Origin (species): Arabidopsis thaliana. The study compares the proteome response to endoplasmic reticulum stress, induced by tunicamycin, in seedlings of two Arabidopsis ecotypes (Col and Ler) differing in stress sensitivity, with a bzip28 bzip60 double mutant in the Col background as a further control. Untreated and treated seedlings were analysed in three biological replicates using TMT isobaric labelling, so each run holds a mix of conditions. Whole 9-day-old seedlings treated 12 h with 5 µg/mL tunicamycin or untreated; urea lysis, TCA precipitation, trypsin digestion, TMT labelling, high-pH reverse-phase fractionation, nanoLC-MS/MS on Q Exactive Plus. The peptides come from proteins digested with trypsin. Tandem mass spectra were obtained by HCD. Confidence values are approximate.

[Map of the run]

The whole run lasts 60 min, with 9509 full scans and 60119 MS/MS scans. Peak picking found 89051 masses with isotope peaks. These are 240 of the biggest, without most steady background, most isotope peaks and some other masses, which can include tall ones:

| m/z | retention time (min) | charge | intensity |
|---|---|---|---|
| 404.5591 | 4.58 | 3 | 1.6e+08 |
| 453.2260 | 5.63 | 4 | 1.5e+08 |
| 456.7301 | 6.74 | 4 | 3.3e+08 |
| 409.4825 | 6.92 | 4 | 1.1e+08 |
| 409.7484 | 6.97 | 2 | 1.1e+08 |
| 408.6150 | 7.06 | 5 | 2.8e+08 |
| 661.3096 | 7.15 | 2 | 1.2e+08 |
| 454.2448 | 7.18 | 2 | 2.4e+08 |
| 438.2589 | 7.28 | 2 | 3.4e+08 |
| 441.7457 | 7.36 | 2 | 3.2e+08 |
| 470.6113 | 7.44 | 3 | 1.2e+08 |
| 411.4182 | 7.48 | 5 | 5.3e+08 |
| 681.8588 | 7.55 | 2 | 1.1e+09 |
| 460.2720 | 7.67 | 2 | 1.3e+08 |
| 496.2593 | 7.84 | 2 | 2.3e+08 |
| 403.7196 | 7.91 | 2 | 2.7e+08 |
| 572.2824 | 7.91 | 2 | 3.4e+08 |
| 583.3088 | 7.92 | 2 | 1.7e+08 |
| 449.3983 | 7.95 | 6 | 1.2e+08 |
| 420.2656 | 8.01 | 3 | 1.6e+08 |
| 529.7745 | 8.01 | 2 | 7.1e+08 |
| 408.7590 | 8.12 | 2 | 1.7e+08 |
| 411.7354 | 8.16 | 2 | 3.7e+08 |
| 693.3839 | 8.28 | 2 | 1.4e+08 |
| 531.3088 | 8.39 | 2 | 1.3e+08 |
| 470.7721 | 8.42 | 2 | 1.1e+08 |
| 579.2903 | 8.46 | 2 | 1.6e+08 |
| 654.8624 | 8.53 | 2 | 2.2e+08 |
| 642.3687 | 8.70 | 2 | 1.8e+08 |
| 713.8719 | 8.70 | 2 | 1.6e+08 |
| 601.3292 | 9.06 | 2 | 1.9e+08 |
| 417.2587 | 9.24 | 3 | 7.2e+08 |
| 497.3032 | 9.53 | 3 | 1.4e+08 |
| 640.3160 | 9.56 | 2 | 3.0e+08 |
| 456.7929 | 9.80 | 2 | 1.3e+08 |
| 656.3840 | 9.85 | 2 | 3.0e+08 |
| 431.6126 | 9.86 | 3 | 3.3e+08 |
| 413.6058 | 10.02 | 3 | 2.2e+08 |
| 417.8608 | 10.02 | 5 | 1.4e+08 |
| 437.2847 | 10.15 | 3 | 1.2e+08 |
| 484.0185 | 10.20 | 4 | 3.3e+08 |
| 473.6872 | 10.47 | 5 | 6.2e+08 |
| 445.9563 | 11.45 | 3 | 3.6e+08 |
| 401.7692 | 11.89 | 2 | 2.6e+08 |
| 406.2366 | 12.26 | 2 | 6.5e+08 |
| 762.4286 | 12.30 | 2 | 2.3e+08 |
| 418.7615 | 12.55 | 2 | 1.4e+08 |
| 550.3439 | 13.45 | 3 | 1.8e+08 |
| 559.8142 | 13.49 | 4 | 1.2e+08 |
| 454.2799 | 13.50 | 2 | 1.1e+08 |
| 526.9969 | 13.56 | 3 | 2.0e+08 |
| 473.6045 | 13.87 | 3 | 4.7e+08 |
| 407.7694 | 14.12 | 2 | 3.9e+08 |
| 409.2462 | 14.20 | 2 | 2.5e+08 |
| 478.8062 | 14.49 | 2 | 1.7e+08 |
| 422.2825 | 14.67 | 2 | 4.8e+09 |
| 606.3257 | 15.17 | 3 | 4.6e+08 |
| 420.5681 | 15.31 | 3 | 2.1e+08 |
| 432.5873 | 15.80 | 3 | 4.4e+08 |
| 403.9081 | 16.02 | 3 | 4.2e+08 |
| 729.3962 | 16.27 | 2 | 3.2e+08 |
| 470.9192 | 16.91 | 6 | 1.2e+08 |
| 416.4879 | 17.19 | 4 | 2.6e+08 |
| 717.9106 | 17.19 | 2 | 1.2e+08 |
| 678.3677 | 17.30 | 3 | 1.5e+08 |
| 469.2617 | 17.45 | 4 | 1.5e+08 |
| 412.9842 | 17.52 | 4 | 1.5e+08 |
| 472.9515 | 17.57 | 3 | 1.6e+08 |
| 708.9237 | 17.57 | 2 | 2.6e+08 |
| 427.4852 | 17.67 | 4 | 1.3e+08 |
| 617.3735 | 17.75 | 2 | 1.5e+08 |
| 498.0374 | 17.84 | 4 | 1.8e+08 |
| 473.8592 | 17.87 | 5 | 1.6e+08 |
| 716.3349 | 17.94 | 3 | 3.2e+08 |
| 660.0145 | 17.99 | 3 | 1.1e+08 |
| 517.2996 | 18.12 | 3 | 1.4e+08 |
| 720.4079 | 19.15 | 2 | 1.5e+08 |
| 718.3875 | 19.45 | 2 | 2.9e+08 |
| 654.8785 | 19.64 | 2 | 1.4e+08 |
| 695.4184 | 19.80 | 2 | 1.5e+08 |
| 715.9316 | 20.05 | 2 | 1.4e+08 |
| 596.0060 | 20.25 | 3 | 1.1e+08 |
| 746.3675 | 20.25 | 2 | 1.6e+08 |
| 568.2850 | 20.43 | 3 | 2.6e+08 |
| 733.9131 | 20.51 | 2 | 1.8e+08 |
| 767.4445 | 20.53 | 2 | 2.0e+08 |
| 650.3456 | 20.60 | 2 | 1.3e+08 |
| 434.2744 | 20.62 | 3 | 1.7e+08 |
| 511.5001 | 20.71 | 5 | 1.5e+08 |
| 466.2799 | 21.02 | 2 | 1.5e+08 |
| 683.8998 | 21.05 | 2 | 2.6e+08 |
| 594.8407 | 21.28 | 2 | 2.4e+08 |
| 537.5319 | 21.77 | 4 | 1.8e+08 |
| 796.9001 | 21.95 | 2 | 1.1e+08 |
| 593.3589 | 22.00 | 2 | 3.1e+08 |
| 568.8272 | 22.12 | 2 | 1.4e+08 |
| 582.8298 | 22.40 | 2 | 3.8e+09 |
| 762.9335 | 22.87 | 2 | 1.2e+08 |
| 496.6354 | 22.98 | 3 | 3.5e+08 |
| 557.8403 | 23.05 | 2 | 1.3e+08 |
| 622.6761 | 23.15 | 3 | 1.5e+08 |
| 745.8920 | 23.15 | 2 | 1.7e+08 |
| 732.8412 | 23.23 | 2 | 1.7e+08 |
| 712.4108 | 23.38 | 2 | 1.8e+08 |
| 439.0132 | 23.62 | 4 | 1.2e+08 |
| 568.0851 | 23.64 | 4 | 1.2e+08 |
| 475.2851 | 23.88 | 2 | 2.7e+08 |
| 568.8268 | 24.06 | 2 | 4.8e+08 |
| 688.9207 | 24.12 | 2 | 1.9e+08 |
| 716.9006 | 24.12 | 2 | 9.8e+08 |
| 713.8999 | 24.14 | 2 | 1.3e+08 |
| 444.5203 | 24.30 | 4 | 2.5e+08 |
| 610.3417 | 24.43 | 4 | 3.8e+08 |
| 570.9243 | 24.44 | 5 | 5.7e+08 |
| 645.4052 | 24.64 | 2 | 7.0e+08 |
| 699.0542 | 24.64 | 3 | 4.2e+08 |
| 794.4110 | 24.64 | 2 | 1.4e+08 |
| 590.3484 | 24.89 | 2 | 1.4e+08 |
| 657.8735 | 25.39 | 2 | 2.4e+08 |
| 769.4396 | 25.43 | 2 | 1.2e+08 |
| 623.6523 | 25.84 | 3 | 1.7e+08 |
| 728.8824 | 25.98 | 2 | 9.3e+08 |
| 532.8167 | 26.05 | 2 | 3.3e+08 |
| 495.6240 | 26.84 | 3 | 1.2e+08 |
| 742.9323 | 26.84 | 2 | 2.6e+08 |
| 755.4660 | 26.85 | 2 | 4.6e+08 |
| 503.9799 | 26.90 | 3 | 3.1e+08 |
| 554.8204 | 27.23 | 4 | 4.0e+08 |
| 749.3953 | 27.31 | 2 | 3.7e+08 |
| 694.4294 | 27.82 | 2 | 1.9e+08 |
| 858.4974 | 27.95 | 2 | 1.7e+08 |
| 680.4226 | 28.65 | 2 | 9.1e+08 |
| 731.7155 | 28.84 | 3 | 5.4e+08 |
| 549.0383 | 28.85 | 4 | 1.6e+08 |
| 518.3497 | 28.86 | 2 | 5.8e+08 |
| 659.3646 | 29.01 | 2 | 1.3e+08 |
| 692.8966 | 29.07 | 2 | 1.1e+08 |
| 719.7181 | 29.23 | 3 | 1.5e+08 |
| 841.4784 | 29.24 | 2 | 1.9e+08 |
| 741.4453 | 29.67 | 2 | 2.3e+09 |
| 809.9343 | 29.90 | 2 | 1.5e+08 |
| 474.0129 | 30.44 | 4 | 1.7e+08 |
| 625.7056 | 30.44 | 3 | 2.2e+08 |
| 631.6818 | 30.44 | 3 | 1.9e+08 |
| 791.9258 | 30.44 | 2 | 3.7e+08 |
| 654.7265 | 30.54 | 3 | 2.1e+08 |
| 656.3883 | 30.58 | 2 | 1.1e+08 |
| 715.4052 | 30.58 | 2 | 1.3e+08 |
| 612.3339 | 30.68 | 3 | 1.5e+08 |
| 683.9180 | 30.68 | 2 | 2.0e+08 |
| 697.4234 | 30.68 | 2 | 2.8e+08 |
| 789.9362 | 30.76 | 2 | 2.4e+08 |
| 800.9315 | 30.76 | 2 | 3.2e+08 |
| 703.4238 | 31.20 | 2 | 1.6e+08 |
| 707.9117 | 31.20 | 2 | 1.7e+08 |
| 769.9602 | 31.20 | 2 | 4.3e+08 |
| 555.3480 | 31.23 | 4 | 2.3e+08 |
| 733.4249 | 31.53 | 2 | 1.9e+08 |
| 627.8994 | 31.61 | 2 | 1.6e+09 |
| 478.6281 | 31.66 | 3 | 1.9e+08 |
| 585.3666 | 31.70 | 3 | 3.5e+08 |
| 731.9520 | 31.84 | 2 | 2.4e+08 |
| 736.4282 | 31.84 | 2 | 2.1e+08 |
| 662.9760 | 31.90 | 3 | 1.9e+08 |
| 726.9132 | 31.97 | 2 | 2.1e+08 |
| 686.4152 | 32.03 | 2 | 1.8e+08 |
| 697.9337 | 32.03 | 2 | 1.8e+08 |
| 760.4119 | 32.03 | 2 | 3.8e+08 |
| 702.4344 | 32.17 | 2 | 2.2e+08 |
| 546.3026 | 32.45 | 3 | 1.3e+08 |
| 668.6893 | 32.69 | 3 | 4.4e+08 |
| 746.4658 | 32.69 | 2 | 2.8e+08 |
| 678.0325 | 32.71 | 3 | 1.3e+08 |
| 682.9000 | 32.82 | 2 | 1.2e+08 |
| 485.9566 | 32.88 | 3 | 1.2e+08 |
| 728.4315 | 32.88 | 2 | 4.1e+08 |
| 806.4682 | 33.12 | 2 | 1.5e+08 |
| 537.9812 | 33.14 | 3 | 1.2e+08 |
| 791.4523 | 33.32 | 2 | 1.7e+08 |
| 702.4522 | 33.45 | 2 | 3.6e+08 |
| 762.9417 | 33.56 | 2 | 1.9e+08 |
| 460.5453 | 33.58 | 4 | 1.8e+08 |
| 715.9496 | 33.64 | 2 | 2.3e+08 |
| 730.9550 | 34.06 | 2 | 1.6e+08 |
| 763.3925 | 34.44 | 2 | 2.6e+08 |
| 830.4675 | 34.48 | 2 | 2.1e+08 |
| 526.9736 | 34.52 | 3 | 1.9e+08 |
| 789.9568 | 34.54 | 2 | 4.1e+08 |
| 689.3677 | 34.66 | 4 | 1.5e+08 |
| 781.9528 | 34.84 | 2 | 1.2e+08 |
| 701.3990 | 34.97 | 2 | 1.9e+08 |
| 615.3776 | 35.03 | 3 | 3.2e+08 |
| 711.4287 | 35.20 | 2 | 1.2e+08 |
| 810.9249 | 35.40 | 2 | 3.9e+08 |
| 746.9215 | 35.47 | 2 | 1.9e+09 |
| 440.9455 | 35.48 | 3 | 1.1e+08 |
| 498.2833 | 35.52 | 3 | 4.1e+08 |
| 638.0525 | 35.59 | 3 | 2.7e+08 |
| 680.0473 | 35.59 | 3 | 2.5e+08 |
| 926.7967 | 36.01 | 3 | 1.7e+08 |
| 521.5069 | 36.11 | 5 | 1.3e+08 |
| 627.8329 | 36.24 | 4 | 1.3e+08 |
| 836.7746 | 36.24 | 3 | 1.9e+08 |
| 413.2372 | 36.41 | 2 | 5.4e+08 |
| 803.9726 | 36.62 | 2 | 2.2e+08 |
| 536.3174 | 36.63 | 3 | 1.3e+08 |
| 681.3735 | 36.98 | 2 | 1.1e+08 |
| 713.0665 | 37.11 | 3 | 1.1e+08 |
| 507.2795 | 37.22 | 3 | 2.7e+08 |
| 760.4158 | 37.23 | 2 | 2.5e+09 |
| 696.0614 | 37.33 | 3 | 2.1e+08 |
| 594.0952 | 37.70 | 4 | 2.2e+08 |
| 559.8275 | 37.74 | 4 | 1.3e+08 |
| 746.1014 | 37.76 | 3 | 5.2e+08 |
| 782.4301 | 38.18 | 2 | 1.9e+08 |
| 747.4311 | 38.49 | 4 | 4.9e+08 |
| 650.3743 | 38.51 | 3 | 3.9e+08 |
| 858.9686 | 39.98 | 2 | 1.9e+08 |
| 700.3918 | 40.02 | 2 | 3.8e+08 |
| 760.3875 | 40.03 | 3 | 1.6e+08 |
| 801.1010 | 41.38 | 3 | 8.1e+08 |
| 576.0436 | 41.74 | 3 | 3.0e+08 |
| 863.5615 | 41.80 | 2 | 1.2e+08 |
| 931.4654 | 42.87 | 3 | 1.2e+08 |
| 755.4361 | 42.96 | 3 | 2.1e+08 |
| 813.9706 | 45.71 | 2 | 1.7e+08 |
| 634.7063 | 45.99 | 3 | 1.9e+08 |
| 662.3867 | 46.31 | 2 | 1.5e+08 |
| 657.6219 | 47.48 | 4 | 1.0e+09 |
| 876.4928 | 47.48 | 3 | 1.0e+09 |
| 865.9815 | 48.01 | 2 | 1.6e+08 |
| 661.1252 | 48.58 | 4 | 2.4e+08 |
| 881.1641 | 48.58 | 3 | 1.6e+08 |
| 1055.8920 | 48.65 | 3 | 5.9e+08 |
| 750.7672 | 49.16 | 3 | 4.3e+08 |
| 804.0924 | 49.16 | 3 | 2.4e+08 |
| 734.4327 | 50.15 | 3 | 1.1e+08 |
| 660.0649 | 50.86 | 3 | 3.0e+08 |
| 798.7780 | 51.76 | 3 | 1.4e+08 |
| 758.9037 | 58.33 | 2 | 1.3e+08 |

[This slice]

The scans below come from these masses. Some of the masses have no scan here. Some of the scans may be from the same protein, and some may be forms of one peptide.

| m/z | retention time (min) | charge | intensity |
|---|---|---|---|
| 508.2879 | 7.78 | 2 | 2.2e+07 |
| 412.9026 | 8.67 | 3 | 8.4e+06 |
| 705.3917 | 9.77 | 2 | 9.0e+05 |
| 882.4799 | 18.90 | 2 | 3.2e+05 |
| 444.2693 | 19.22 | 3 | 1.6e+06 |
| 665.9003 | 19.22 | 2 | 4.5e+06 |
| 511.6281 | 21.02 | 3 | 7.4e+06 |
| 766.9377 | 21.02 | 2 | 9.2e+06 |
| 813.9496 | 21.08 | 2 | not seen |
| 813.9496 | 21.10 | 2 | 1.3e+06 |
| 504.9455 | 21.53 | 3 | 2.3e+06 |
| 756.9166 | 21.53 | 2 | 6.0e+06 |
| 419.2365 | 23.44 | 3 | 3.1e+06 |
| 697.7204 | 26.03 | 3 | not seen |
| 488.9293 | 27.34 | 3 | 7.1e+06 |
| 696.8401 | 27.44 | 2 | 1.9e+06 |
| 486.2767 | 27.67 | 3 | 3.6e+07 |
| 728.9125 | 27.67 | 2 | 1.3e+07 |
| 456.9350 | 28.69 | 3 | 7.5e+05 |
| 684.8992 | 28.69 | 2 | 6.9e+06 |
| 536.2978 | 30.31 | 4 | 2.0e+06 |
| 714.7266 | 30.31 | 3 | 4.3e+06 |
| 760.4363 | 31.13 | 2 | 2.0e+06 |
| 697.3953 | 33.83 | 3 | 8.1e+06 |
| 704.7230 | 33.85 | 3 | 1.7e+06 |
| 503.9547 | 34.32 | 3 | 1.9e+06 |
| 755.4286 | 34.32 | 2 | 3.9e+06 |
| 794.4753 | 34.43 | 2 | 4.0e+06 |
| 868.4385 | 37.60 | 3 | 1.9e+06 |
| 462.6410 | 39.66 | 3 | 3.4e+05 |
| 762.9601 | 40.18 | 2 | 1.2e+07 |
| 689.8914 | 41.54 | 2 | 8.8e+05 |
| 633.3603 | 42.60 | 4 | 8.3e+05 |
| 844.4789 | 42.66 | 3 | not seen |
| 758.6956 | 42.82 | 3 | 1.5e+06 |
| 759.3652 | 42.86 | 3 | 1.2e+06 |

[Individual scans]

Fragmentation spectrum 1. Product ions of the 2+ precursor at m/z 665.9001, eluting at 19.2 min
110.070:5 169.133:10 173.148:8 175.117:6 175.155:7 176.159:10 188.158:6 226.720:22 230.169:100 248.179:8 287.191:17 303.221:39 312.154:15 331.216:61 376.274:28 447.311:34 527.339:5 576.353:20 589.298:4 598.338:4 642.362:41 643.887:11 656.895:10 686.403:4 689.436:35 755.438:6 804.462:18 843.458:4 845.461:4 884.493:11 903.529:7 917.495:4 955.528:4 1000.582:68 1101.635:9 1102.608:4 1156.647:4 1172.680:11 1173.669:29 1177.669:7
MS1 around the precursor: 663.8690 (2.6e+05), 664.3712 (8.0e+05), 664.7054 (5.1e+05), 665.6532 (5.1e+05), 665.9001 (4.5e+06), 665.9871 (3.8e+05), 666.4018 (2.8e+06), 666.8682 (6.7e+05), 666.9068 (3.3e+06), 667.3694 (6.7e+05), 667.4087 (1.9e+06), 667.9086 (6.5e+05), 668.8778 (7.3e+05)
Peak annotations:
cleaved tag	230.169
a1	303.221
int(PVD)	312.154
b1	331.216
y1	376.274
y2	447.311
b3	527.339
y3	576.353
b4	642.362
precursor-18(2+)	656.895
y4	689.436
y5	804.462
b6	884.493
y6	903.529
b7	955.528
y7	1000.582
Best hit: [+229.1629]-TPVDIEAK[+229.1629] (99%)

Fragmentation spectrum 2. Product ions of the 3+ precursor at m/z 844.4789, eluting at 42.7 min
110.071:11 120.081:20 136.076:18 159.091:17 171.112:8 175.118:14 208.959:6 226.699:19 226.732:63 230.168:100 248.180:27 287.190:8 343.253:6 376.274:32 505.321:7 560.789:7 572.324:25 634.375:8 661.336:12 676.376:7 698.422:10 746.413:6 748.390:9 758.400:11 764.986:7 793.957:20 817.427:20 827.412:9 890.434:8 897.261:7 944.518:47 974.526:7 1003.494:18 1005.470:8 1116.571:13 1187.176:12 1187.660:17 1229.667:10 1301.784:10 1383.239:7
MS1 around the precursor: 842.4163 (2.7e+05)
Peak annotations:
imm W	159.091
cleaved tag	230.168
b1	287.190
y1	376.274
y2	505.321
b4	572.324
y3	634.375
y4	748.390
b5	758.400
b10(2+)	793.957
y6	944.518
b7	1003.494
b8	1116.571
b9	1229.667
y7	1301.784
Best hit: [+229.1629]-GLGDWMNIIK[+229.1629]PVNEEK[+229.1629] picked at isotope +1 (99%)

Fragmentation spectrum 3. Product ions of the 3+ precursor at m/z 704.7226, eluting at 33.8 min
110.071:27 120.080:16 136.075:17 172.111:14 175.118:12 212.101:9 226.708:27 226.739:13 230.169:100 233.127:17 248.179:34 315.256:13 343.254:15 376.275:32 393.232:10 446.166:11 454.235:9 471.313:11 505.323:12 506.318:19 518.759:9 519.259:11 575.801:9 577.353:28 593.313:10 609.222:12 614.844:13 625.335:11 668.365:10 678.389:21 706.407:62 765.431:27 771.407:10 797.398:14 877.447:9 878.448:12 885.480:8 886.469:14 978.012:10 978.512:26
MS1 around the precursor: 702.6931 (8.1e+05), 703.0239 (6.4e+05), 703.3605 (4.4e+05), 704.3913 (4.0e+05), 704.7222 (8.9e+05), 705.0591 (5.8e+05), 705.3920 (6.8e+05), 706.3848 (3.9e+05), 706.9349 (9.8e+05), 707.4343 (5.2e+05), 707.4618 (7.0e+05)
Peak annotations:
imm Y	136.075
cleaved tag	230.169
a1	315.256
b1	343.254
y1	376.275
b2	471.313
y2	505.323
y3	668.365
y4	765.431
y13(2+)	885.480
Best hit: [+229.1629]-IQTPTDEIVVPYEK[+229.1629] and a sodium ion in place of a proton (+21.982 Da), position not fixed by the fragments (40%); other (60%)

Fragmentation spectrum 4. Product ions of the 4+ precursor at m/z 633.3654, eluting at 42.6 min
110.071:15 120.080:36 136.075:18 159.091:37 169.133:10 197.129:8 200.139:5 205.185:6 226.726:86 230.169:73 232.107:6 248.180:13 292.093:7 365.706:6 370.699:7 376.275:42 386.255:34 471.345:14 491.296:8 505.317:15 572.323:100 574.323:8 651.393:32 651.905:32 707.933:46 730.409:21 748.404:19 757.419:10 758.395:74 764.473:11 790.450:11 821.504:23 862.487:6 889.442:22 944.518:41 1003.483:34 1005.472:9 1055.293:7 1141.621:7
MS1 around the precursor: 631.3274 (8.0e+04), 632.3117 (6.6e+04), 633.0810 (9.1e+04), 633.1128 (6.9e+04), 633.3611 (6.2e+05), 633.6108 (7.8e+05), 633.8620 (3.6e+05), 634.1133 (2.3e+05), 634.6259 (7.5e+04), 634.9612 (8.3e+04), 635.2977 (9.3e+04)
Peak annotations:
imm W	159.091
int(PV-28)	169.133
int(PV)	197.129
cleaved tag	230.169
y1	376.275
int(IK[+229.1629])	471.345
y2	505.317
b4	572.323
y7(2+)	651.393
y7(2+) 13C	651.905
y8(2+)	707.933
a5	730.409
y4	748.404
b5	758.395
y9(2+)	764.473
y10(2+)	821.504
b6	889.442
y6	944.518
b7	1003.483
Best hit: [+229.1629]-GLGDWMNIIK[+229.1629]PVNEEK[+229.1629] (90%)

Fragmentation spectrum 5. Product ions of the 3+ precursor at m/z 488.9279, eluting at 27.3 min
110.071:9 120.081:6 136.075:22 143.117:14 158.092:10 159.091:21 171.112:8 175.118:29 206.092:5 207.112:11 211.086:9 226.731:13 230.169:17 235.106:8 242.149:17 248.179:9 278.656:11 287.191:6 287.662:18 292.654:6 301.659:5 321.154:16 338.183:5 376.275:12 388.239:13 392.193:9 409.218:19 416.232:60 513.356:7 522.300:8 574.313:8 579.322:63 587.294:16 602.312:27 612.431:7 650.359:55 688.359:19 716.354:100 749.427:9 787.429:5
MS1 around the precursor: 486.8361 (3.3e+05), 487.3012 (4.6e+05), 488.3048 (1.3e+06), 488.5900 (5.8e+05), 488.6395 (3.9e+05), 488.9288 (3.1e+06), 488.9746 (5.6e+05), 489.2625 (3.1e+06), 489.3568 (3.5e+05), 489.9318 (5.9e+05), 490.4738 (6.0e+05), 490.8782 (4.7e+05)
Peak annotations:
imm Y	136.075
int(VA-28)	143.117
y1-17	158.092
imm W	159.091
int(VA)	171.112
y1	175.118
int(AY-28)	207.112
cleaved tag	230.169
int(AY)	235.106
int(AGI)	242.149
b1	287.191
y2-17	321.154
y2	338.183
a2	388.239
y3-17	392.193
y3	409.218
b2	416.232
y4	522.300
a3	574.313
y5	579.322
b3	602.312
y6	650.359
a4	688.359
b4	716.354
y7	749.427
Best hit: [+229.1629]-GEWNVAGIAYR (99%)

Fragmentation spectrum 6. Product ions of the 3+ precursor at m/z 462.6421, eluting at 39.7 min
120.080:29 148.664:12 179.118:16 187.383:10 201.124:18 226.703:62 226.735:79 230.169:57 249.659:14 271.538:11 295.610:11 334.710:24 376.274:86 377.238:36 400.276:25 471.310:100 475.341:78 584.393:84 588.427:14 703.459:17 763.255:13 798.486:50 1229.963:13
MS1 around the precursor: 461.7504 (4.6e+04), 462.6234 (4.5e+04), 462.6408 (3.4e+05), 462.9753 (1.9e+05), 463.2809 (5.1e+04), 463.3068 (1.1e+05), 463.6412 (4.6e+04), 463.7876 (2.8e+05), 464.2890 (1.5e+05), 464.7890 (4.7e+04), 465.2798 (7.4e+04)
Peak annotations:
cleaved tag	230.169
y1	376.274
b2	400.276
b3	471.310
y2	475.341
b4	584.393
y3	588.427
y4	703.459
b6	798.486
Best hit: [+229.1629]-GLAIVDIVK[+229.1629] (99%)

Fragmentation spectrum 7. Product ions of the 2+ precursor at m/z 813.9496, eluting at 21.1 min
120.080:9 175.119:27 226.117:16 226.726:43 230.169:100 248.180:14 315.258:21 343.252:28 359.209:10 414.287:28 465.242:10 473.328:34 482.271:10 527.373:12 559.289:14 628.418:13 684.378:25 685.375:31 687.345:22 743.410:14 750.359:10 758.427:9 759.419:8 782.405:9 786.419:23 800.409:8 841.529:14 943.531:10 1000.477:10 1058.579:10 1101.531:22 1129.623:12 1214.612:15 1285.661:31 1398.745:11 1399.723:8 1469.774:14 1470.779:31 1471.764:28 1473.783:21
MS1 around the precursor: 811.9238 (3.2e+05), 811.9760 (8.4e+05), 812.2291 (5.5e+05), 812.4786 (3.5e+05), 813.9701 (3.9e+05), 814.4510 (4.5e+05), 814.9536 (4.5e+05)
Peak annotations:
y1	175.119
cleaved tag	230.169
a1	315.258
b1	343.252
b2	414.287
y4-17	482.271
b3	527.373
b4	628.418
y6	684.378
b7	943.531
Best hit: [+229.1629]-IALTAEDNAPQVR (99%)

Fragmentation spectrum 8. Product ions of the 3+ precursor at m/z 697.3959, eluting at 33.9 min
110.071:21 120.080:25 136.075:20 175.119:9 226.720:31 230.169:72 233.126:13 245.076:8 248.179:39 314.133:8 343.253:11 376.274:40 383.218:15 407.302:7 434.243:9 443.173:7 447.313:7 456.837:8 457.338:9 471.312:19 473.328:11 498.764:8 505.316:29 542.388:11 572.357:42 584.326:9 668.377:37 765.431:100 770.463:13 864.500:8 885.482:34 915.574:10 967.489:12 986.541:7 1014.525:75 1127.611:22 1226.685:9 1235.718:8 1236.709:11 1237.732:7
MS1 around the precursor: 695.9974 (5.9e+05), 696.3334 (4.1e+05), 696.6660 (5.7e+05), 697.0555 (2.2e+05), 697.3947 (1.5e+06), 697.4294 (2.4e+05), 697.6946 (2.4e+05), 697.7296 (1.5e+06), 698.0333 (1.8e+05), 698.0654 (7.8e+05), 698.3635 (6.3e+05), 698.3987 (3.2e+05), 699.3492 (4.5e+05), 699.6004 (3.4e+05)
Peak annotations:
imm Y	136.075
cleaved tag	230.169
int(DE)	245.076
int(PTD)	314.133
b1	343.253
y1	376.274
y4(2+)	383.218
int(PTDE)	443.173
b2	471.312
y2	505.316
b3	572.357
y3	668.377
y4	765.431
b5	770.463
y5	864.500
b6	885.482
a7	986.541
b7	1014.525
b8	1127.611
b9	1226.685
Best hit: [+229.1629]-IQTPTDEIVVPYEK[+229.1629] (99%)

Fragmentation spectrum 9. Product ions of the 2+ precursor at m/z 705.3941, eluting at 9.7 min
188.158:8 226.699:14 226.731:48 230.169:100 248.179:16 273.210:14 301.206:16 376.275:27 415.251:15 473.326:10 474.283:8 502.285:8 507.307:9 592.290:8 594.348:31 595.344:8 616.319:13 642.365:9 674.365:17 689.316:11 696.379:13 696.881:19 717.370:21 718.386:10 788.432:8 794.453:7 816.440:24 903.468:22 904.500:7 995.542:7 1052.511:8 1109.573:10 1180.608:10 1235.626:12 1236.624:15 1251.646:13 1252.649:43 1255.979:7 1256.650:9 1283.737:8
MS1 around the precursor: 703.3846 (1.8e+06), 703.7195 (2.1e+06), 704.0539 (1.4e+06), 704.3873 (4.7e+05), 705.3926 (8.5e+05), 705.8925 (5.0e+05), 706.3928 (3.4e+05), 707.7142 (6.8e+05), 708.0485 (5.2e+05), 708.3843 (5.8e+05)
Peak annotations:
cleaved tag	230.169
a1	273.210
b1	301.206
y1	376.275
b2	415.251
a3	474.283
b3	502.285
y2	507.307
y3	594.348
y3 13C	595.344
b4	616.319
precursor-18(2+)	696.379
precursor-17(2+)	696.881
b5	717.370
b5 13C	718.386
y5	794.453
b6	816.440
b7	903.468
y7	995.542
y8	1109.573
Best hit: [+229.1629]-ANSNTVSMK[+229.1629] (99%)

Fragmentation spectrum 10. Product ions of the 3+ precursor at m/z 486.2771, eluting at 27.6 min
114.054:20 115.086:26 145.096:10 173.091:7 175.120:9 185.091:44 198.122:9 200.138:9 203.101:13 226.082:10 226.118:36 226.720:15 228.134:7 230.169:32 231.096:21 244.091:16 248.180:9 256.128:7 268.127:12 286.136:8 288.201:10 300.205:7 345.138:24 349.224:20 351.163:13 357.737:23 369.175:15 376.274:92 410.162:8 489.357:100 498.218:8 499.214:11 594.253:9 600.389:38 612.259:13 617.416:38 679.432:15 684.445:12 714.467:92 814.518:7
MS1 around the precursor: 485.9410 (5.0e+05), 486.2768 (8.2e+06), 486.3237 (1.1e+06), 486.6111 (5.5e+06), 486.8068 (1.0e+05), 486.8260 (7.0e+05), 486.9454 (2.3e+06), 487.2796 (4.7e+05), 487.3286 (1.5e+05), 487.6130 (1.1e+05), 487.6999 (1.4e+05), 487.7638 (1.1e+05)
Peak annotations:
b1	114.054
int(AT-28)	145.096
int(AT)	173.091
b2	185.091
int(PQ-28)	198.122
int(NL-28)	200.138
int(TT)	203.101
int(EN-18)	226.082
int(PQ)	226.118
int(NL)	228.134
cleaved tag	230.169
int(TE)	231.096
int(EN)	244.091
b3-18	268.127
b3	286.136
int(TEN)	345.138
y4-17(2+)	349.224
y4(2+)	357.737
b4-18	369.175
y1	376.274
y2	489.357
b5-18	498.218
y3-17	600.389
b6-18	612.259
y3	617.416
y4	714.467
Best hit: [+42.0106]-AATTENLPQLK[+229.1629] (99%)

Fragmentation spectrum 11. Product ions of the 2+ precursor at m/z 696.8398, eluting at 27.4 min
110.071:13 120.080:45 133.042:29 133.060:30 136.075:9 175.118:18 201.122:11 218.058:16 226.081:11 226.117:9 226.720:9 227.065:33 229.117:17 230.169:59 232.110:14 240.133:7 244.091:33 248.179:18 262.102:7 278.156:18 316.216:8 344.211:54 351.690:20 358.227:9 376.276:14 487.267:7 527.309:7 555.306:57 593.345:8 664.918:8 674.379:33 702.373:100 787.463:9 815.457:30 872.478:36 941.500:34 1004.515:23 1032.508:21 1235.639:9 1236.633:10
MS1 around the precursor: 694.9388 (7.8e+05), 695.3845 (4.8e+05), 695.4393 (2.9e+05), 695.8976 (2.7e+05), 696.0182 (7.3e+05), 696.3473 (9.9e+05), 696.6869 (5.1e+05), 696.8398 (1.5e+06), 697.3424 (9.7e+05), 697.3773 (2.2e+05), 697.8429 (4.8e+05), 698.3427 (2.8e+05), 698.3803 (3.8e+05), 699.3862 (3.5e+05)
Peak annotations:
imm F	120.080
imm C(cam)	133.042
y1	133.060
int(VE-28)	201.122
int(GC[+57.0215])	218.058
int(VE)	229.117
cleaved tag	230.169
y2-18	244.091
y2	262.102
a1	316.216
b1	344.211
a3	527.309
b3	555.306
a4	674.379
b4	702.373
a5	787.463
b5	815.457
b6	872.478
a7	1004.515
b7	1032.508
Best hit: [+229.1629]-NPNFLGC[+57.0215]VEN (99%)

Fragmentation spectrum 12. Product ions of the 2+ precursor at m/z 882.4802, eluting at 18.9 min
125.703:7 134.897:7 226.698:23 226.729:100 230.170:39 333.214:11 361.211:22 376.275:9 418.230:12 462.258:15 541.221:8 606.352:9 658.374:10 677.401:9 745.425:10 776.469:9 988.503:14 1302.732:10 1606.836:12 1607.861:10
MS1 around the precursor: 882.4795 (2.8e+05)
Peak annotations:
cleaved tag	230.170
a1	333.214
b1	361.211
y1	376.275
b2	462.258
y3	606.352
b4	658.374
y4	677.401
b5	745.425
y5	776.469
b7	988.503
y10	1302.732
Best hit: [+229.1629]-MTPVSQDVAETK[+229.1629] (99%)

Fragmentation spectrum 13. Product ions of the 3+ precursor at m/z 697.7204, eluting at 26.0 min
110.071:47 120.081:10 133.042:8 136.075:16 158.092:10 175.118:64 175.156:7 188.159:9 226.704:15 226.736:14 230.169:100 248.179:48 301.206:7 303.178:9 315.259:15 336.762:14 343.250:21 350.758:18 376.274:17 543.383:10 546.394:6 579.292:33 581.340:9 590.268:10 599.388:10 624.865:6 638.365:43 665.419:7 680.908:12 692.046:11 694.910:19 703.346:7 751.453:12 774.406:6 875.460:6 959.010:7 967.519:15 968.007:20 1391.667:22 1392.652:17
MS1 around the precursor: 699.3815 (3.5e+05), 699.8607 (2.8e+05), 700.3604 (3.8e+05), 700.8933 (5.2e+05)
Peak annotations:
imm H	110.071
imm F	120.081
imm C(cam)	133.042
imm Y	136.075
y1-17	158.092
y1	175.118
cleaved tag	230.169
a1	315.259
b1	343.250
b2(2+)	350.758
b6(2+)	581.340
y4	590.268
b7(2+)	638.365
precursor-17(3+)	692.046
b8(2+)	694.910
y5	703.346
b9(2+)	751.453
b12(2+)	959.010
y11	1391.667
y11 13C	1392.652
Best hit: [+229.1629]-LK[+229.1629]PFGC[+57.0215]NLLYHDR (99%)

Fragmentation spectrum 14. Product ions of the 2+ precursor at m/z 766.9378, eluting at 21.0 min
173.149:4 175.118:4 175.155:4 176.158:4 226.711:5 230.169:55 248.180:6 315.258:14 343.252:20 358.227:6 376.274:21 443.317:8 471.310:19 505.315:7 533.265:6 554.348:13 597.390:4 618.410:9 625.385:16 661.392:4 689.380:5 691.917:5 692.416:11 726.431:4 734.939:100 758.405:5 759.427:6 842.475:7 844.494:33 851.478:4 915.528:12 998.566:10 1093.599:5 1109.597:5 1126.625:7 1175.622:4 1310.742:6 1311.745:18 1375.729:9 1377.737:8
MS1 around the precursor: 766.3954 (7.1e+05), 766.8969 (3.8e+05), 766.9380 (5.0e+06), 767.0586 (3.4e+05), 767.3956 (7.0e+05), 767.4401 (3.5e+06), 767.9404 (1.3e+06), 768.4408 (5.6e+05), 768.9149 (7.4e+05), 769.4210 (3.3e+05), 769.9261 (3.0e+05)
Peak annotations:
cleaved tag	230.169
a1	315.258
b1	343.252
y1	376.274
a2	443.317
b2	471.310
y2	505.315
b3-64	554.348
b4-64	625.385
a4	661.392
b4	689.380
precursor-64(2+)	734.939
y5	844.494
b6-64	851.478
y6	915.528
y7-64	998.566
b8-64	1093.599
y8-64	1126.625
Best hit: [+229.1629]-LQM[+15.9949]APELEK[+229.1629] (99%)

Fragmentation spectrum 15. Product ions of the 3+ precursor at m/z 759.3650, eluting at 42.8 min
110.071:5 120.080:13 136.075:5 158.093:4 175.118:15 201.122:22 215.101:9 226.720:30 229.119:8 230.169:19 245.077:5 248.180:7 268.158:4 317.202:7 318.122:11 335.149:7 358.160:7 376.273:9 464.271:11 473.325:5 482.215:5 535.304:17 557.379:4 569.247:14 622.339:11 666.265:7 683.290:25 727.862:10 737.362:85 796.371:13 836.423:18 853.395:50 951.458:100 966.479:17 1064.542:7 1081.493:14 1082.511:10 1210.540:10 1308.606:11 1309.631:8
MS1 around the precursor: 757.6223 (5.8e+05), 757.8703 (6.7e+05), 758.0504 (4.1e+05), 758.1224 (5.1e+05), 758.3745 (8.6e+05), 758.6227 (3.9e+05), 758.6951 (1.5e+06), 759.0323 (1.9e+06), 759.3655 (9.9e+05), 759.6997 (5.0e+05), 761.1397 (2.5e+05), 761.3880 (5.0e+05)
Peak annotations:
imm F	120.080
y1-17	158.093
y1	175.118
int(DI-28)	201.122
int(DV)	215.101
int(DI)	229.119
cleaved tag	230.169
int(ED)	245.077
b1	317.202
y2-17	318.122
y2	335.149
int(DIE)	358.160
b2	464.271
y3	482.215
b3	535.304
y4	569.247
b4	622.339
y5-17	666.265
y5	683.290
b5	737.362
y6	796.371
b6	836.423
y7	853.395
b7	951.458
y8	966.479
b8	1064.542
y9	1081.493
y9 13C	1082.511
y10	1210.540
b10	1308.606
b10 13C	1309.631
Best hit: [+229.1629]-SFASDVDIEDLGLNSFC[+57.0215]R picked at isotope +2 (99%)

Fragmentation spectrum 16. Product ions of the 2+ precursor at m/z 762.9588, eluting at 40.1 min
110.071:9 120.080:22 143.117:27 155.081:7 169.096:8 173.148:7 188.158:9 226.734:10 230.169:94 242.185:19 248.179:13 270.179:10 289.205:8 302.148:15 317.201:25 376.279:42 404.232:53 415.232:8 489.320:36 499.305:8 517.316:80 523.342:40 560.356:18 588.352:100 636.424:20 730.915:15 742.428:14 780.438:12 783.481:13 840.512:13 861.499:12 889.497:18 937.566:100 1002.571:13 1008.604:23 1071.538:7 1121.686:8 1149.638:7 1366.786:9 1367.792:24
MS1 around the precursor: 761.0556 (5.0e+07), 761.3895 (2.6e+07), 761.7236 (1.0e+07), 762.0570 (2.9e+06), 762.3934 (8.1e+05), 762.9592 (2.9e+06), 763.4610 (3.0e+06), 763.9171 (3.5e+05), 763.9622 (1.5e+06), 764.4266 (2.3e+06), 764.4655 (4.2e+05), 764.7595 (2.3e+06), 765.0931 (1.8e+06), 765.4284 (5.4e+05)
Peak annotations:
imm F	120.080
int(PG)	155.081
int(AP)	169.096
cleaved tag	230.169
a1	289.205
int(PGF)	302.148
b1	317.201
y1	376.279
b2	404.232
int(PGFL)	415.232
a3	489.320
b3-18	499.305
b3	517.316
y2	523.342
a4	560.356
b4	588.352
y3	636.424
b6	742.428
y5	840.512
a7	861.499
b7	889.497
y6	937.566
b8	1002.571
y7	1008.604
y8	1121.686
b9	1149.638
Best hit: [+229.1629]-SSLAPGFLFK[+229.1629] (99%)

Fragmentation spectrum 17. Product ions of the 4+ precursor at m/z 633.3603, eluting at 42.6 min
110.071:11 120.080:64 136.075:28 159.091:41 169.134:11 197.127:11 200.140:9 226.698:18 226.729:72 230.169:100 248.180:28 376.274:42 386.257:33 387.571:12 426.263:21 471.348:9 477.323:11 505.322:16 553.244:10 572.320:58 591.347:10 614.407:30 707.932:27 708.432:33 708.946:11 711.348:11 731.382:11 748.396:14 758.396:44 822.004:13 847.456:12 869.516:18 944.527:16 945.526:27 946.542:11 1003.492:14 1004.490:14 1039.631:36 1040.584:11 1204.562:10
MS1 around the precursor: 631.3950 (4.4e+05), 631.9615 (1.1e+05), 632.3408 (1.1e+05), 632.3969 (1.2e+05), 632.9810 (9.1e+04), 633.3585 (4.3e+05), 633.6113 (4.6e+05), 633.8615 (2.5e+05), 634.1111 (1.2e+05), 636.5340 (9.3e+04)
Same precursor as scan 4 and at about the same time. The peaks in common include scan 4's b4, b5, b7, y1, y2, y4, y6 and y8(2+).
Peak annotations:
imm W	159.091
cleaved tag	230.169
y1	376.274
y2	505.322
b4	572.320
y8(2+)	707.932
y8(2+) 13C	708.432
y8(2+) 13C2	708.946
y4-17	731.382
y4	748.396
b5	758.396
y5	847.456
y6	944.527
b7	1003.492
b7 13C	1004.490
Best hit: [+229.1629]-GLGDWMNIIK[+229.1629]PVNEEK[+229.1629] (99%)

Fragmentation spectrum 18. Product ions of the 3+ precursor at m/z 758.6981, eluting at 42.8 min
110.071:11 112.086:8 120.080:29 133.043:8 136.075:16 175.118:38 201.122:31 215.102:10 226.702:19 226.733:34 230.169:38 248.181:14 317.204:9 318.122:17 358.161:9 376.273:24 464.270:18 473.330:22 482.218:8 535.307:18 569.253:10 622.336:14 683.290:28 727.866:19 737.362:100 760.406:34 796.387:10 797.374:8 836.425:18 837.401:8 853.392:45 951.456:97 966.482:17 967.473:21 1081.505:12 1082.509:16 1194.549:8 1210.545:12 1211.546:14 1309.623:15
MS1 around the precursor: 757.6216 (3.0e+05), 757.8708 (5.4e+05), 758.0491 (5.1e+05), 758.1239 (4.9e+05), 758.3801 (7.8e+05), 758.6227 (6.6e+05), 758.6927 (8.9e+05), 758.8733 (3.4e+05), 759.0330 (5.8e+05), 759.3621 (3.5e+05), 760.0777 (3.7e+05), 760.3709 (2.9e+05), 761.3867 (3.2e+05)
Peak annotations:
imm R-17	112.086
imm F	120.080
imm C(cam)	133.043
y1	175.118
int(DV)	215.102
cleaved tag	230.169
b1	317.204
y2-17	318.122
int(DIE)	358.161
b2	464.270
y3	482.218
b3	535.307
y4	569.253
b4	622.336
y5	683.290
b5	737.362
y6	796.387
b6	836.425
y7	853.392
b7	951.456
y8	966.482
y9	1081.505
y9 13C	1082.509
y10	1210.545
y10 13C	1211.546
Best hit: [+229.1629]-SFASDVDIEDLGLNSFC[+57.0215]R (99%)

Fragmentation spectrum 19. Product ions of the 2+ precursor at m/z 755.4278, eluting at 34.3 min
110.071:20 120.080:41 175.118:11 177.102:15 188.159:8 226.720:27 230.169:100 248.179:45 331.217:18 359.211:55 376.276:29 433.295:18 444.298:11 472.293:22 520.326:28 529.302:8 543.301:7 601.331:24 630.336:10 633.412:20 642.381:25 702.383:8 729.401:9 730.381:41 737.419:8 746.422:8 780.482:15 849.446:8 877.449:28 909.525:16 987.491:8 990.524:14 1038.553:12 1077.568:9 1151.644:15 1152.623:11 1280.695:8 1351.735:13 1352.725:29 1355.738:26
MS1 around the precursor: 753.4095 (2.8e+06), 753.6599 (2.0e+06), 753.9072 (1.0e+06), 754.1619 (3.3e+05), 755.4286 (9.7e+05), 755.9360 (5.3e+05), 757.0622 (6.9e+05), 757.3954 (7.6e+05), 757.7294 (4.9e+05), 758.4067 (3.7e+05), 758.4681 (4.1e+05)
Peak annotations:
imm F	120.080
cleaved tag	230.169
a1	331.217
b1	359.211
y1	376.276
y2	433.295
a2	444.298
b2	472.293
y3	520.326
b3	601.331
y4	633.412
a4	702.383
b4	730.381
precursor-18(2+)	746.422
y5	780.482
a5	849.446
b5	877.449
y6	909.525
b6	990.524
y7	1038.553
b7	1077.568
y8	1151.644
Best hit: [+229.1629]-EIEEFLSGK[+229.1629] (99%)

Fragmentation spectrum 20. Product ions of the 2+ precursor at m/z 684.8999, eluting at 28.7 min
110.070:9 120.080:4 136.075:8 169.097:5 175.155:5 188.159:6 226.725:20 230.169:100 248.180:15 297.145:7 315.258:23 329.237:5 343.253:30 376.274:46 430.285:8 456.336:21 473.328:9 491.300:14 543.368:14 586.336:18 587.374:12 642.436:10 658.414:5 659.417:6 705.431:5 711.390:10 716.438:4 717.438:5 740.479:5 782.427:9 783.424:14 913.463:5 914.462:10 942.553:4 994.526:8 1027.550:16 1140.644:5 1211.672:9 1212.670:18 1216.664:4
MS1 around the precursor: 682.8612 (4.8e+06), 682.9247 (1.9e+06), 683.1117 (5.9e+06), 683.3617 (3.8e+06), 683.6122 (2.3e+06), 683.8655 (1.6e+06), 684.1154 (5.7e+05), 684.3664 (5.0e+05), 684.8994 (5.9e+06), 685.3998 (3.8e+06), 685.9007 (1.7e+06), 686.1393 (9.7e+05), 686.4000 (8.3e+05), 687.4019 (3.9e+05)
Peak annotations:
imm Y	136.075
cleaved tag	230.169
a1	315.258
b1	343.253
y1	376.274
b2	456.336
y2	491.300
b3	587.374
b4	658.414
y4	711.390
y5	782.427
y6	913.463
Best hit: [+229.1629]-ILMAGYDK[+229.1629] (99%)

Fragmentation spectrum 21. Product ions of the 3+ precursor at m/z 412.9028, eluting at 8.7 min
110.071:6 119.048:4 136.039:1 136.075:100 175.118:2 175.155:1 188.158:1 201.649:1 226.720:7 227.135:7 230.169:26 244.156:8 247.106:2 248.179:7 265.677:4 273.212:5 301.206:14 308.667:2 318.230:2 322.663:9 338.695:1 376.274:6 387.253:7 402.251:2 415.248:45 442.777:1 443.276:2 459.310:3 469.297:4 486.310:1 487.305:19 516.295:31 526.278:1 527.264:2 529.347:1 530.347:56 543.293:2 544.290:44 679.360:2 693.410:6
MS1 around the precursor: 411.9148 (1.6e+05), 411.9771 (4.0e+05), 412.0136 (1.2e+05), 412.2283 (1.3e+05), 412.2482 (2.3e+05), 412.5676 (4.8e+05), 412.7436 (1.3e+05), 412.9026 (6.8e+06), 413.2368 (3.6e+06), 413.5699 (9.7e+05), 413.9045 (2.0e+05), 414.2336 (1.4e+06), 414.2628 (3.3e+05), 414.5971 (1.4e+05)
Peak annotations:
imm Y	136.075
cleaved tag	230.169
y3(2+)	265.677
a1	273.212
b1	301.206
y4-17(2+)	338.695
y1	376.274
a2	387.253
b2	415.248
y2	459.310
a3	516.295
b3-18	526.278
b3-17	527.264
y3	530.347
b3	544.290
y4	693.410
Best hit: [+229.1629]-ANEYAT[-18.0106]K[+229.1629] (90%)

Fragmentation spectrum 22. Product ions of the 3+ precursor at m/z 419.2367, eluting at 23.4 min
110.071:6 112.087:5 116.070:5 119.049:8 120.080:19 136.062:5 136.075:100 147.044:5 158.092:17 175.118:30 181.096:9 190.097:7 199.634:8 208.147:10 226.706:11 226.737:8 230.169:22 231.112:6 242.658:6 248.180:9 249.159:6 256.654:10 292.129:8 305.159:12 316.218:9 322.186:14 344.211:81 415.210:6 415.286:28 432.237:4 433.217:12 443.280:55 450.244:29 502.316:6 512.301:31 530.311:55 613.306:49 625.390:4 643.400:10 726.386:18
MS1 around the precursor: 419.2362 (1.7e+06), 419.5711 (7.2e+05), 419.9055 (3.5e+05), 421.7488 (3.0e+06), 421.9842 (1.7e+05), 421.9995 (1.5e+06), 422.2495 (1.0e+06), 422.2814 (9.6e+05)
Peak annotations:
imm R-17	112.087
imm F	120.080
imm Y	136.075
y1-17	158.092
y1	175.118
cleaved tag	230.169
int(YQ)	292.129
y2-17	305.159
a1	316.218
y2	322.186
b1	344.211
a2	415.286
y3-18	432.237
y3-17	433.217
b2	443.280
y3	450.244
a3	502.316
b3-18	512.301
b3	530.311
y4	613.306
b4-18	625.390
b4	643.400
y5	726.386
Best hit: [+229.1629]-NVSLYQFR (99%)

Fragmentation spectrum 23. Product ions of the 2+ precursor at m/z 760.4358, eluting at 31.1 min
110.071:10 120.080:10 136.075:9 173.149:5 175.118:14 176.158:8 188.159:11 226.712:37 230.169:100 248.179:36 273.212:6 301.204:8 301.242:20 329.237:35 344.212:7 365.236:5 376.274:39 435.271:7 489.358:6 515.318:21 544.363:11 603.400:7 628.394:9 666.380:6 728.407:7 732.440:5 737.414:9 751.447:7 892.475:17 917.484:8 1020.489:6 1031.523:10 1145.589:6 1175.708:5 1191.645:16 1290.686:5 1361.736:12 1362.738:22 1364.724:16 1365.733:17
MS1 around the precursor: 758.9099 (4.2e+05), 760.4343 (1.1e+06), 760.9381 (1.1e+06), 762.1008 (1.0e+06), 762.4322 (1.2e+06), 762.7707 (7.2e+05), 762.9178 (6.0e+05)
Peak annotations:
cleaved tag	230.169
a1	301.242
b1	329.237
y1	376.274
y2	489.358
b2	515.318
y3	603.400
b3	628.394
y4	732.440
precursor-18(2+)	751.447
y5	892.475
b5	917.484
b6	1031.523
y7	1191.645
Best hit: [+229.1629]-VWIC[+57.0215]ENIK[+229.1629] (99%)

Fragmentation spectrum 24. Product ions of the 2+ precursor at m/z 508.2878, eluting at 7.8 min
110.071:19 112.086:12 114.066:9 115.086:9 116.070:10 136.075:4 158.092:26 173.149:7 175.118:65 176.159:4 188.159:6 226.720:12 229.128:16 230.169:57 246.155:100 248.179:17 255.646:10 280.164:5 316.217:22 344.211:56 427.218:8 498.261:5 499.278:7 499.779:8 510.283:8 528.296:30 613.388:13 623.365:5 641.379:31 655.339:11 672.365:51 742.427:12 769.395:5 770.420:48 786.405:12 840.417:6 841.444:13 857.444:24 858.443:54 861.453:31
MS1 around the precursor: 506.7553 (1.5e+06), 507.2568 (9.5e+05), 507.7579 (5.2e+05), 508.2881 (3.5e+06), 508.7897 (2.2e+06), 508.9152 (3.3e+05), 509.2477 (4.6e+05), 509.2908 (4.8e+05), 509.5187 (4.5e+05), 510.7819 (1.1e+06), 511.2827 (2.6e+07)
Peak annotations:
imm R-17	112.086
y1-17	158.092
y1	175.118
y2-17	229.128
cleaved tag	230.169
y2	246.155
a1	316.217
b1	344.211
int(PSLE)	427.218
int(PSLEA)	498.261
precursor-18(2+)	499.278
precursor-17(2+)	499.779
b3-18	510.283
b3	528.296
a4	613.388
b4-18	623.365
b4	641.379
y6-17	655.339
y6	672.365
a5	742.427
b5	770.420
Best hit: [+229.1629]-NPSLEAR (99%)

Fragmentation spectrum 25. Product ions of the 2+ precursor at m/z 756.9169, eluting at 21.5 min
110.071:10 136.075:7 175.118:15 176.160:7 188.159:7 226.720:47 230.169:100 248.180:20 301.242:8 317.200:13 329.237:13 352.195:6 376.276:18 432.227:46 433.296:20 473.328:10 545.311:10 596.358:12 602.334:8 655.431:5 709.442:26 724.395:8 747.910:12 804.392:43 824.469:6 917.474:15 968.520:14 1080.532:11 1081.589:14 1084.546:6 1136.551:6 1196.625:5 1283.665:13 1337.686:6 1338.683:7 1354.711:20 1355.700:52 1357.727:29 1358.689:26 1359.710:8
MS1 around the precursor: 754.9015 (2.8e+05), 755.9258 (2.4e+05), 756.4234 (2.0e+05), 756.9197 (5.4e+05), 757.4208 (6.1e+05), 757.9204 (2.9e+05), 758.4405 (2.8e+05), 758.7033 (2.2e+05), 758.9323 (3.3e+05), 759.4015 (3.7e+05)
Peak annotations:
imm Y	136.075
cleaved tag	230.169
b1	317.200
y1	376.276
b2	432.227
y2	433.296
b3	545.311
y3	596.358
b4	602.334
y4	709.442
precursor-18(2+)	747.910
b6	804.392
y5	824.469
b7	917.474
y7	968.520
b8	1080.532
y9	1196.625
Best hit: [+229.1629]-SDLGSDLYGK[+229.1629] (99%)

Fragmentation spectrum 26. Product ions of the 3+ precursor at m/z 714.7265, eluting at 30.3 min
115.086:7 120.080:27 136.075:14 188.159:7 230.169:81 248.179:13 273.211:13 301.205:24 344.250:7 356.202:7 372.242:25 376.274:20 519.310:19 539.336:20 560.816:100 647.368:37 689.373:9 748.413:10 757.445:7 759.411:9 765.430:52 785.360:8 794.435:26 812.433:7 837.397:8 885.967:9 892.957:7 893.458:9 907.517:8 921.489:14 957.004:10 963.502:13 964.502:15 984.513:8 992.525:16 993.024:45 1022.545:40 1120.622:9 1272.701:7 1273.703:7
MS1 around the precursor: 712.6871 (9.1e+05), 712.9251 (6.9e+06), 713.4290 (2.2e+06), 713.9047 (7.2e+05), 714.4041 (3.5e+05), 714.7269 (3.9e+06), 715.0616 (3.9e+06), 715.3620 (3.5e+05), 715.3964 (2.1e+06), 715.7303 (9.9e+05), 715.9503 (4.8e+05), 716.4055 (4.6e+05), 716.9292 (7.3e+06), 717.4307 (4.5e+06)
Peak annotations:
imm F	120.080
imm Y	136.075
cleaved tag	230.169
a1	273.211
b1	301.205
a2	344.250
int(AGAR)	356.202
b2	372.242
y1	376.274
b3	519.310
y2	539.336
y8(2+)	560.816
b4	647.368
b11(2+)	689.373
y4	765.430
b5	794.435
y12(2+)	812.433
y13(2+)	885.967
b6	907.517
y14(2+)	921.489
b7	1022.545
y8	1120.622
Best hit: [+229.1629]-AAFQFIDAGARPEYK[+229.1629] (99%)

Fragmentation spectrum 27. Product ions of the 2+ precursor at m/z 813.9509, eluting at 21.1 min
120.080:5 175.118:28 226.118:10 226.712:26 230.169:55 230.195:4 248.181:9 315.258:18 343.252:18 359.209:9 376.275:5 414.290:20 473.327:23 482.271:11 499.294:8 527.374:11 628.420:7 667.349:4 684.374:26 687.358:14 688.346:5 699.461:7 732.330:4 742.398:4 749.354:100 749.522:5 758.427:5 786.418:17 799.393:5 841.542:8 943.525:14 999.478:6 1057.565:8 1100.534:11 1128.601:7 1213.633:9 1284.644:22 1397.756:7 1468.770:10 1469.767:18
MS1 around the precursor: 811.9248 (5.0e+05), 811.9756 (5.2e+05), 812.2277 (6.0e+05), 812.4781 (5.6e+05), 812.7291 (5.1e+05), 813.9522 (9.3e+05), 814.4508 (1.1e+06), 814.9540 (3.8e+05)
The same precursor as scan 7 and at about the same time. Shared peaks include scan 7's b1, b2, b3, b4, b7, y1 and y6.
Peak annotations:
y1	175.118
int(PQ)	226.118
cleaved tag	230.169
a1	315.258
b1	343.252
b2	414.290
y4-17	482.271
y4	499.294
b3	527.374
b4	628.420
y6-17	667.349
y6	684.374
b5	699.461
y7	799.393
b7	943.525
y9	999.478
b8	1057.565
y10	1100.534
b9	1128.601
y12	1284.644
Best hit: [+229.1629]-IALTAEDNAPQVR (99%)

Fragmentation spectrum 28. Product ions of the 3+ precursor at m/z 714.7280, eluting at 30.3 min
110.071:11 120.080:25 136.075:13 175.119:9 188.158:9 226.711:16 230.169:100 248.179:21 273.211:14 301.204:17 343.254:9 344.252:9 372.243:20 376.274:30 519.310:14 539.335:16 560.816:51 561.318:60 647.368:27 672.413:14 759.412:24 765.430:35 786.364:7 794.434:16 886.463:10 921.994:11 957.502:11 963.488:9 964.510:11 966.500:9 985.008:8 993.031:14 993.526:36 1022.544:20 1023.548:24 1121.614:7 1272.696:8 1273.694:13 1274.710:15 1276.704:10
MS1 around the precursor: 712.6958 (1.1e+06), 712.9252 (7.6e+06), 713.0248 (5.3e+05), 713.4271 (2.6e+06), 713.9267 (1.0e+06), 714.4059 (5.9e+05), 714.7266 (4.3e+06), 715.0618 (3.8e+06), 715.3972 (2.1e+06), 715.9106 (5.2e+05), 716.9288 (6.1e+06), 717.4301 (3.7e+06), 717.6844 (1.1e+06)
Same precursor as scan 26 and at about the same time. Shared peaks include scan 26's b3, b4, b5, b7, y1, y2, y4 and y8(2+).
Peak annotations:
imm F	120.080
imm Y	136.075
cleaved tag	230.169
a1	273.211
b1	301.204
b2	372.243
y1	376.274
b3	519.310
y2	539.335
y8(2+)	560.816
y8(2+) 13C	561.318
b4	647.368
y4	765.430
b5	794.434
b7	1022.544
b7 13C	1023.548
Best hit: [+229.1629]-AAFQFIDAGARPEYK[+229.1629] (99%)

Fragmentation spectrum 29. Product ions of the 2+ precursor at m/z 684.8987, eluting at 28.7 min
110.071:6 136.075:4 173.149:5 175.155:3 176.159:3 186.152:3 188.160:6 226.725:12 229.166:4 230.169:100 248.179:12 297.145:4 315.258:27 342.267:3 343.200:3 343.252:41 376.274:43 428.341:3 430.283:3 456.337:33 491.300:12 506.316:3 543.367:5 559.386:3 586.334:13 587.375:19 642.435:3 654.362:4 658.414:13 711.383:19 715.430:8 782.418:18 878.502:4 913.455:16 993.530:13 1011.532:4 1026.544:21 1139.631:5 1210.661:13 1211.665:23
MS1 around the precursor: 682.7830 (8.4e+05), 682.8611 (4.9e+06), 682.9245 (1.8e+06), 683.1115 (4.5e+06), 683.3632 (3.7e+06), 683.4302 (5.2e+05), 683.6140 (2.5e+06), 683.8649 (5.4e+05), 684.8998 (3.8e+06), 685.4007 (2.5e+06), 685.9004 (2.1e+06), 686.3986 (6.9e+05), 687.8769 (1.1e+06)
The same precursor as scan 20 and at about the same time. Recurring here: scan 20's b2, b3, b4, y1, y2, y4, y5 and y6.
Peak annotations:
imm Y	136.075
cleaved tag	230.169
a1	315.258
b1	343.252
y1	376.274
a2	428.341
b2	456.337
y2	491.300
a3	559.386
b3	587.375
y3	654.362
b4	658.414
y4	711.383
b5	715.430
y5	782.418
b6	878.502
y6	913.455
b7	993.530
y7	1026.544
Best hit: [+229.1629]-ILMAGYDK[+229.1629] (99%)

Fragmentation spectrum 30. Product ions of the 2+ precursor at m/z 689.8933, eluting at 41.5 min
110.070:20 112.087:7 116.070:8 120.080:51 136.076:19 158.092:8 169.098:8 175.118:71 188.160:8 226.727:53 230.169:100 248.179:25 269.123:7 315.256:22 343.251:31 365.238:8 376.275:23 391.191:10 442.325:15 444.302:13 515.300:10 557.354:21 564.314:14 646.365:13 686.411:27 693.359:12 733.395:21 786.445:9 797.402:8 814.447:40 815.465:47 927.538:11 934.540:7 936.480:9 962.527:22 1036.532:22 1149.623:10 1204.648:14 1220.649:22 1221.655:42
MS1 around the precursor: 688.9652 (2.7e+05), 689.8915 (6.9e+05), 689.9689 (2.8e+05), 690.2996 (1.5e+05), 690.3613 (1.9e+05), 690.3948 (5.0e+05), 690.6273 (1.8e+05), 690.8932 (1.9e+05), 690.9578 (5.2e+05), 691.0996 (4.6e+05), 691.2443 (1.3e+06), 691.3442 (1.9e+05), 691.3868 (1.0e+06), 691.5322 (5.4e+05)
Peak annotations:
imm R-17	112.087
imm F	120.080
y1-17	158.092
y1	175.118
cleaved tag	230.169
a1	315.256
b1	343.251
b2	444.302
y4	564.314
b4	686.411
y5	693.359
b5	815.465
a6	934.540
b6	962.527
y8	1036.532
b8	1204.648
Best hit: [+229.1629]-LTLEEFLER (90%)
Likely co-fragmented peptide: [+229.1629]-LVDEQIMNVGFISM[+15.9949]AR, 3+, precursor 690.03. Ions: b2 442.325, b3 557.354, y7 797.402, b5 814.447, b6 927.538

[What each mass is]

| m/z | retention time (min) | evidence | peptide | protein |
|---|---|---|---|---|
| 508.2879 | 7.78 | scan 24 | [+229.1629]-NPSLEAR | ACA11 (or a close relative) |
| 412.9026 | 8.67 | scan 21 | [+229.1629]-ANEYAT[-18.0106]K[+229.1629] | FDH1 |
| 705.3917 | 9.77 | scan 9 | [+229.1629]-ANSNTVSMK[+229.1629] | AAO2 |
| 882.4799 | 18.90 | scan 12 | [+229.1629]-MTPVSQDVAETK[+229.1629] | UGP2 |
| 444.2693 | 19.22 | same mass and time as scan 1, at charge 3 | [+229.1629]-TPVDIEAK[+229.1629] | FREE1 |
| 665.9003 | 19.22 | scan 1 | [+229.1629]-TPVDIEAK[+229.1629] | FREE1 |
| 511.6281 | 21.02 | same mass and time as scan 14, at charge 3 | [+229.1629]-LQM[+15.9949]APELEK[+229.1629] | FDH1 |
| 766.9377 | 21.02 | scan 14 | [+229.1629]-LQM[+15.9949]APELEK[+229.1629] | FDH1 |
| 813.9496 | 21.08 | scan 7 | [+229.1629]-IALTAEDNAPQVR | FREE1 |
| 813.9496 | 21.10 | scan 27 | [+229.1629]-IALTAEDNAPQVR | FREE1 |
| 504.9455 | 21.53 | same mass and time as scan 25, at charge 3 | [+229.1629]-SDLGSDLYGK[+229.1629] | FREE1 |
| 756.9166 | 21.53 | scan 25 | [+229.1629]-SDLGSDLYGK[+229.1629] | FREE1 |
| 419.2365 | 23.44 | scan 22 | [+229.1629]-NVSLYQFR | PBD2 |
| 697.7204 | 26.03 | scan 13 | [+229.1629]-LK[+229.1629]PFGC[+57.0215]NLLYHDR | FDH1 |
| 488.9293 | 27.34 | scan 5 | [+229.1629]-GEWNVAGIAYR | FDH1 |
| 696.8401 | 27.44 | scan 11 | [+229.1629]-NPNFLGC[+57.0215]VEN | FDH1 |
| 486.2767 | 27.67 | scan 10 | [+42.0106]-AATTENLPQLK[+229.1629] | UGP2 |
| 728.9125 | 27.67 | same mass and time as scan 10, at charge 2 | [+42.0106]-AATTENLPQLK[+229.1629] | UGP2 |
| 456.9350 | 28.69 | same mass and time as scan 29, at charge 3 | [+229.1629]-ILMAGYDK[+229.1629] | PBD2 |
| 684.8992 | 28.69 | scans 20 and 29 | [+229.1629]-ILMAGYDK[+229.1629] | PBD2 |
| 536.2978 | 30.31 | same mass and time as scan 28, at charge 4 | [+229.1629]-AAFQFIDAGARPEYK[+229.1629] | ACA11 |
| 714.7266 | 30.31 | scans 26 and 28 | [+229.1629]-AAFQFIDAGARPEYK[+229.1629] | ACA11 |
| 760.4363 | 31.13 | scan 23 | [+229.1629]-VWIC[+57.0215]ENIK[+229.1629] | ACA11 |
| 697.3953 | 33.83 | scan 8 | [+229.1629]-IQTPTDEIVVPYEK[+229.1629] | UGP2 |
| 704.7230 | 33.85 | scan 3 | [+229.1629]-IQTPTDEIVVPYEK[+229.1629] plus a sodium ion in place of a proton (+21.982 Da), site not determined (only a guess) | UGP2, if the peptide is right |
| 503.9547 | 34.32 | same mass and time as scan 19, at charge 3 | [+229.1629]-EIEEFLSGK[+229.1629] | AAO2 |
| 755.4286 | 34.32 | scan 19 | [+229.1629]-EIEEFLSGK[+229.1629] | AAO2 |
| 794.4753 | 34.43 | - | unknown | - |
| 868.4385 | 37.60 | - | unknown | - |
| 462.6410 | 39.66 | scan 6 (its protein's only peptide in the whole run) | [+229.1629]-GLAIVDIVK[+229.1629] | RFC5 (rests on one peptide) |
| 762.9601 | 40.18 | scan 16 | [+229.1629]-SSLAPGFLFK[+229.1629] | AAO2 |
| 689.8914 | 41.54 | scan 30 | [+229.1629]-LTLEEFLER | AAO2 |
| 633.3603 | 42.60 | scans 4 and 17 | [+229.1629]-GLGDWMNIIK[+229.1629]PVNEEK[+229.1629] | FREE1 |
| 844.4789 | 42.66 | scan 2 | [+229.1629]-GLGDWMNIIK[+229.1629]PVNEEK[+229.1629] picked at isotope +1 | FREE1 |
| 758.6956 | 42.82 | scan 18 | [+229.1629]-SFASDVDIEDLGLNSFC[+57.0215]R | AAO2 |
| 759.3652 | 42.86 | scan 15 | [+229.1629]-SFASDVDIEDLGLNSFC[+57.0215]R picked at isotope +2 | AAO2 |

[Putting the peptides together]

- Scans 1, 2, 4, 7, 17, 25 and 27: 4 peptides of Protein FREE1 (FREE1, Q9ASS2). These scans cover residues 218-227, 377-384, 434-449 and 493-505 of its 601 residues.
- Scans 5, 11, 13, 14 and 21: 5 peptides of Formate dehydrogenase, chloroplastic/mitochondrial (FDH1, Q9S7E4). These scans cover residues 45-61, 181-191 and 216-237 of its 384 residues.
- Scans 8, 10 and 12: 3 peptides of UTP--glucose-1-phosphate uridylyltransferase 2 (UGP2, Q9M9P3). These scans cover residues 2-12 and 49-74 of its 469 residues. Scan 3 may belong here too.
- Scans 9, 15, 16, 18, 19 and 30: 5 peptides of Indole-3-acetaldehyde oxidase (AAO2, Q7G192). These scans cover residues 166-183, 240-248, 377-385, 462-470 and 501-510 of its 1321 residues.
- Scans 20, 22 and 29: 2 peptides of Proteasome subunit beta type-2-B (PBD2, O24633). These scans cover residues 63-70 and 101-108 of its 199 residues.
- Scans 23, 24, 26 and 28: 3 peptides of Putative calcium-transporting ATPase 11, plasma membrane-type (ACA11, Q9M2L4). These scans cover residues 14-20, 69-83 and 466-473 of its 1025 residues. 1 of the peptides could also come from a close relative.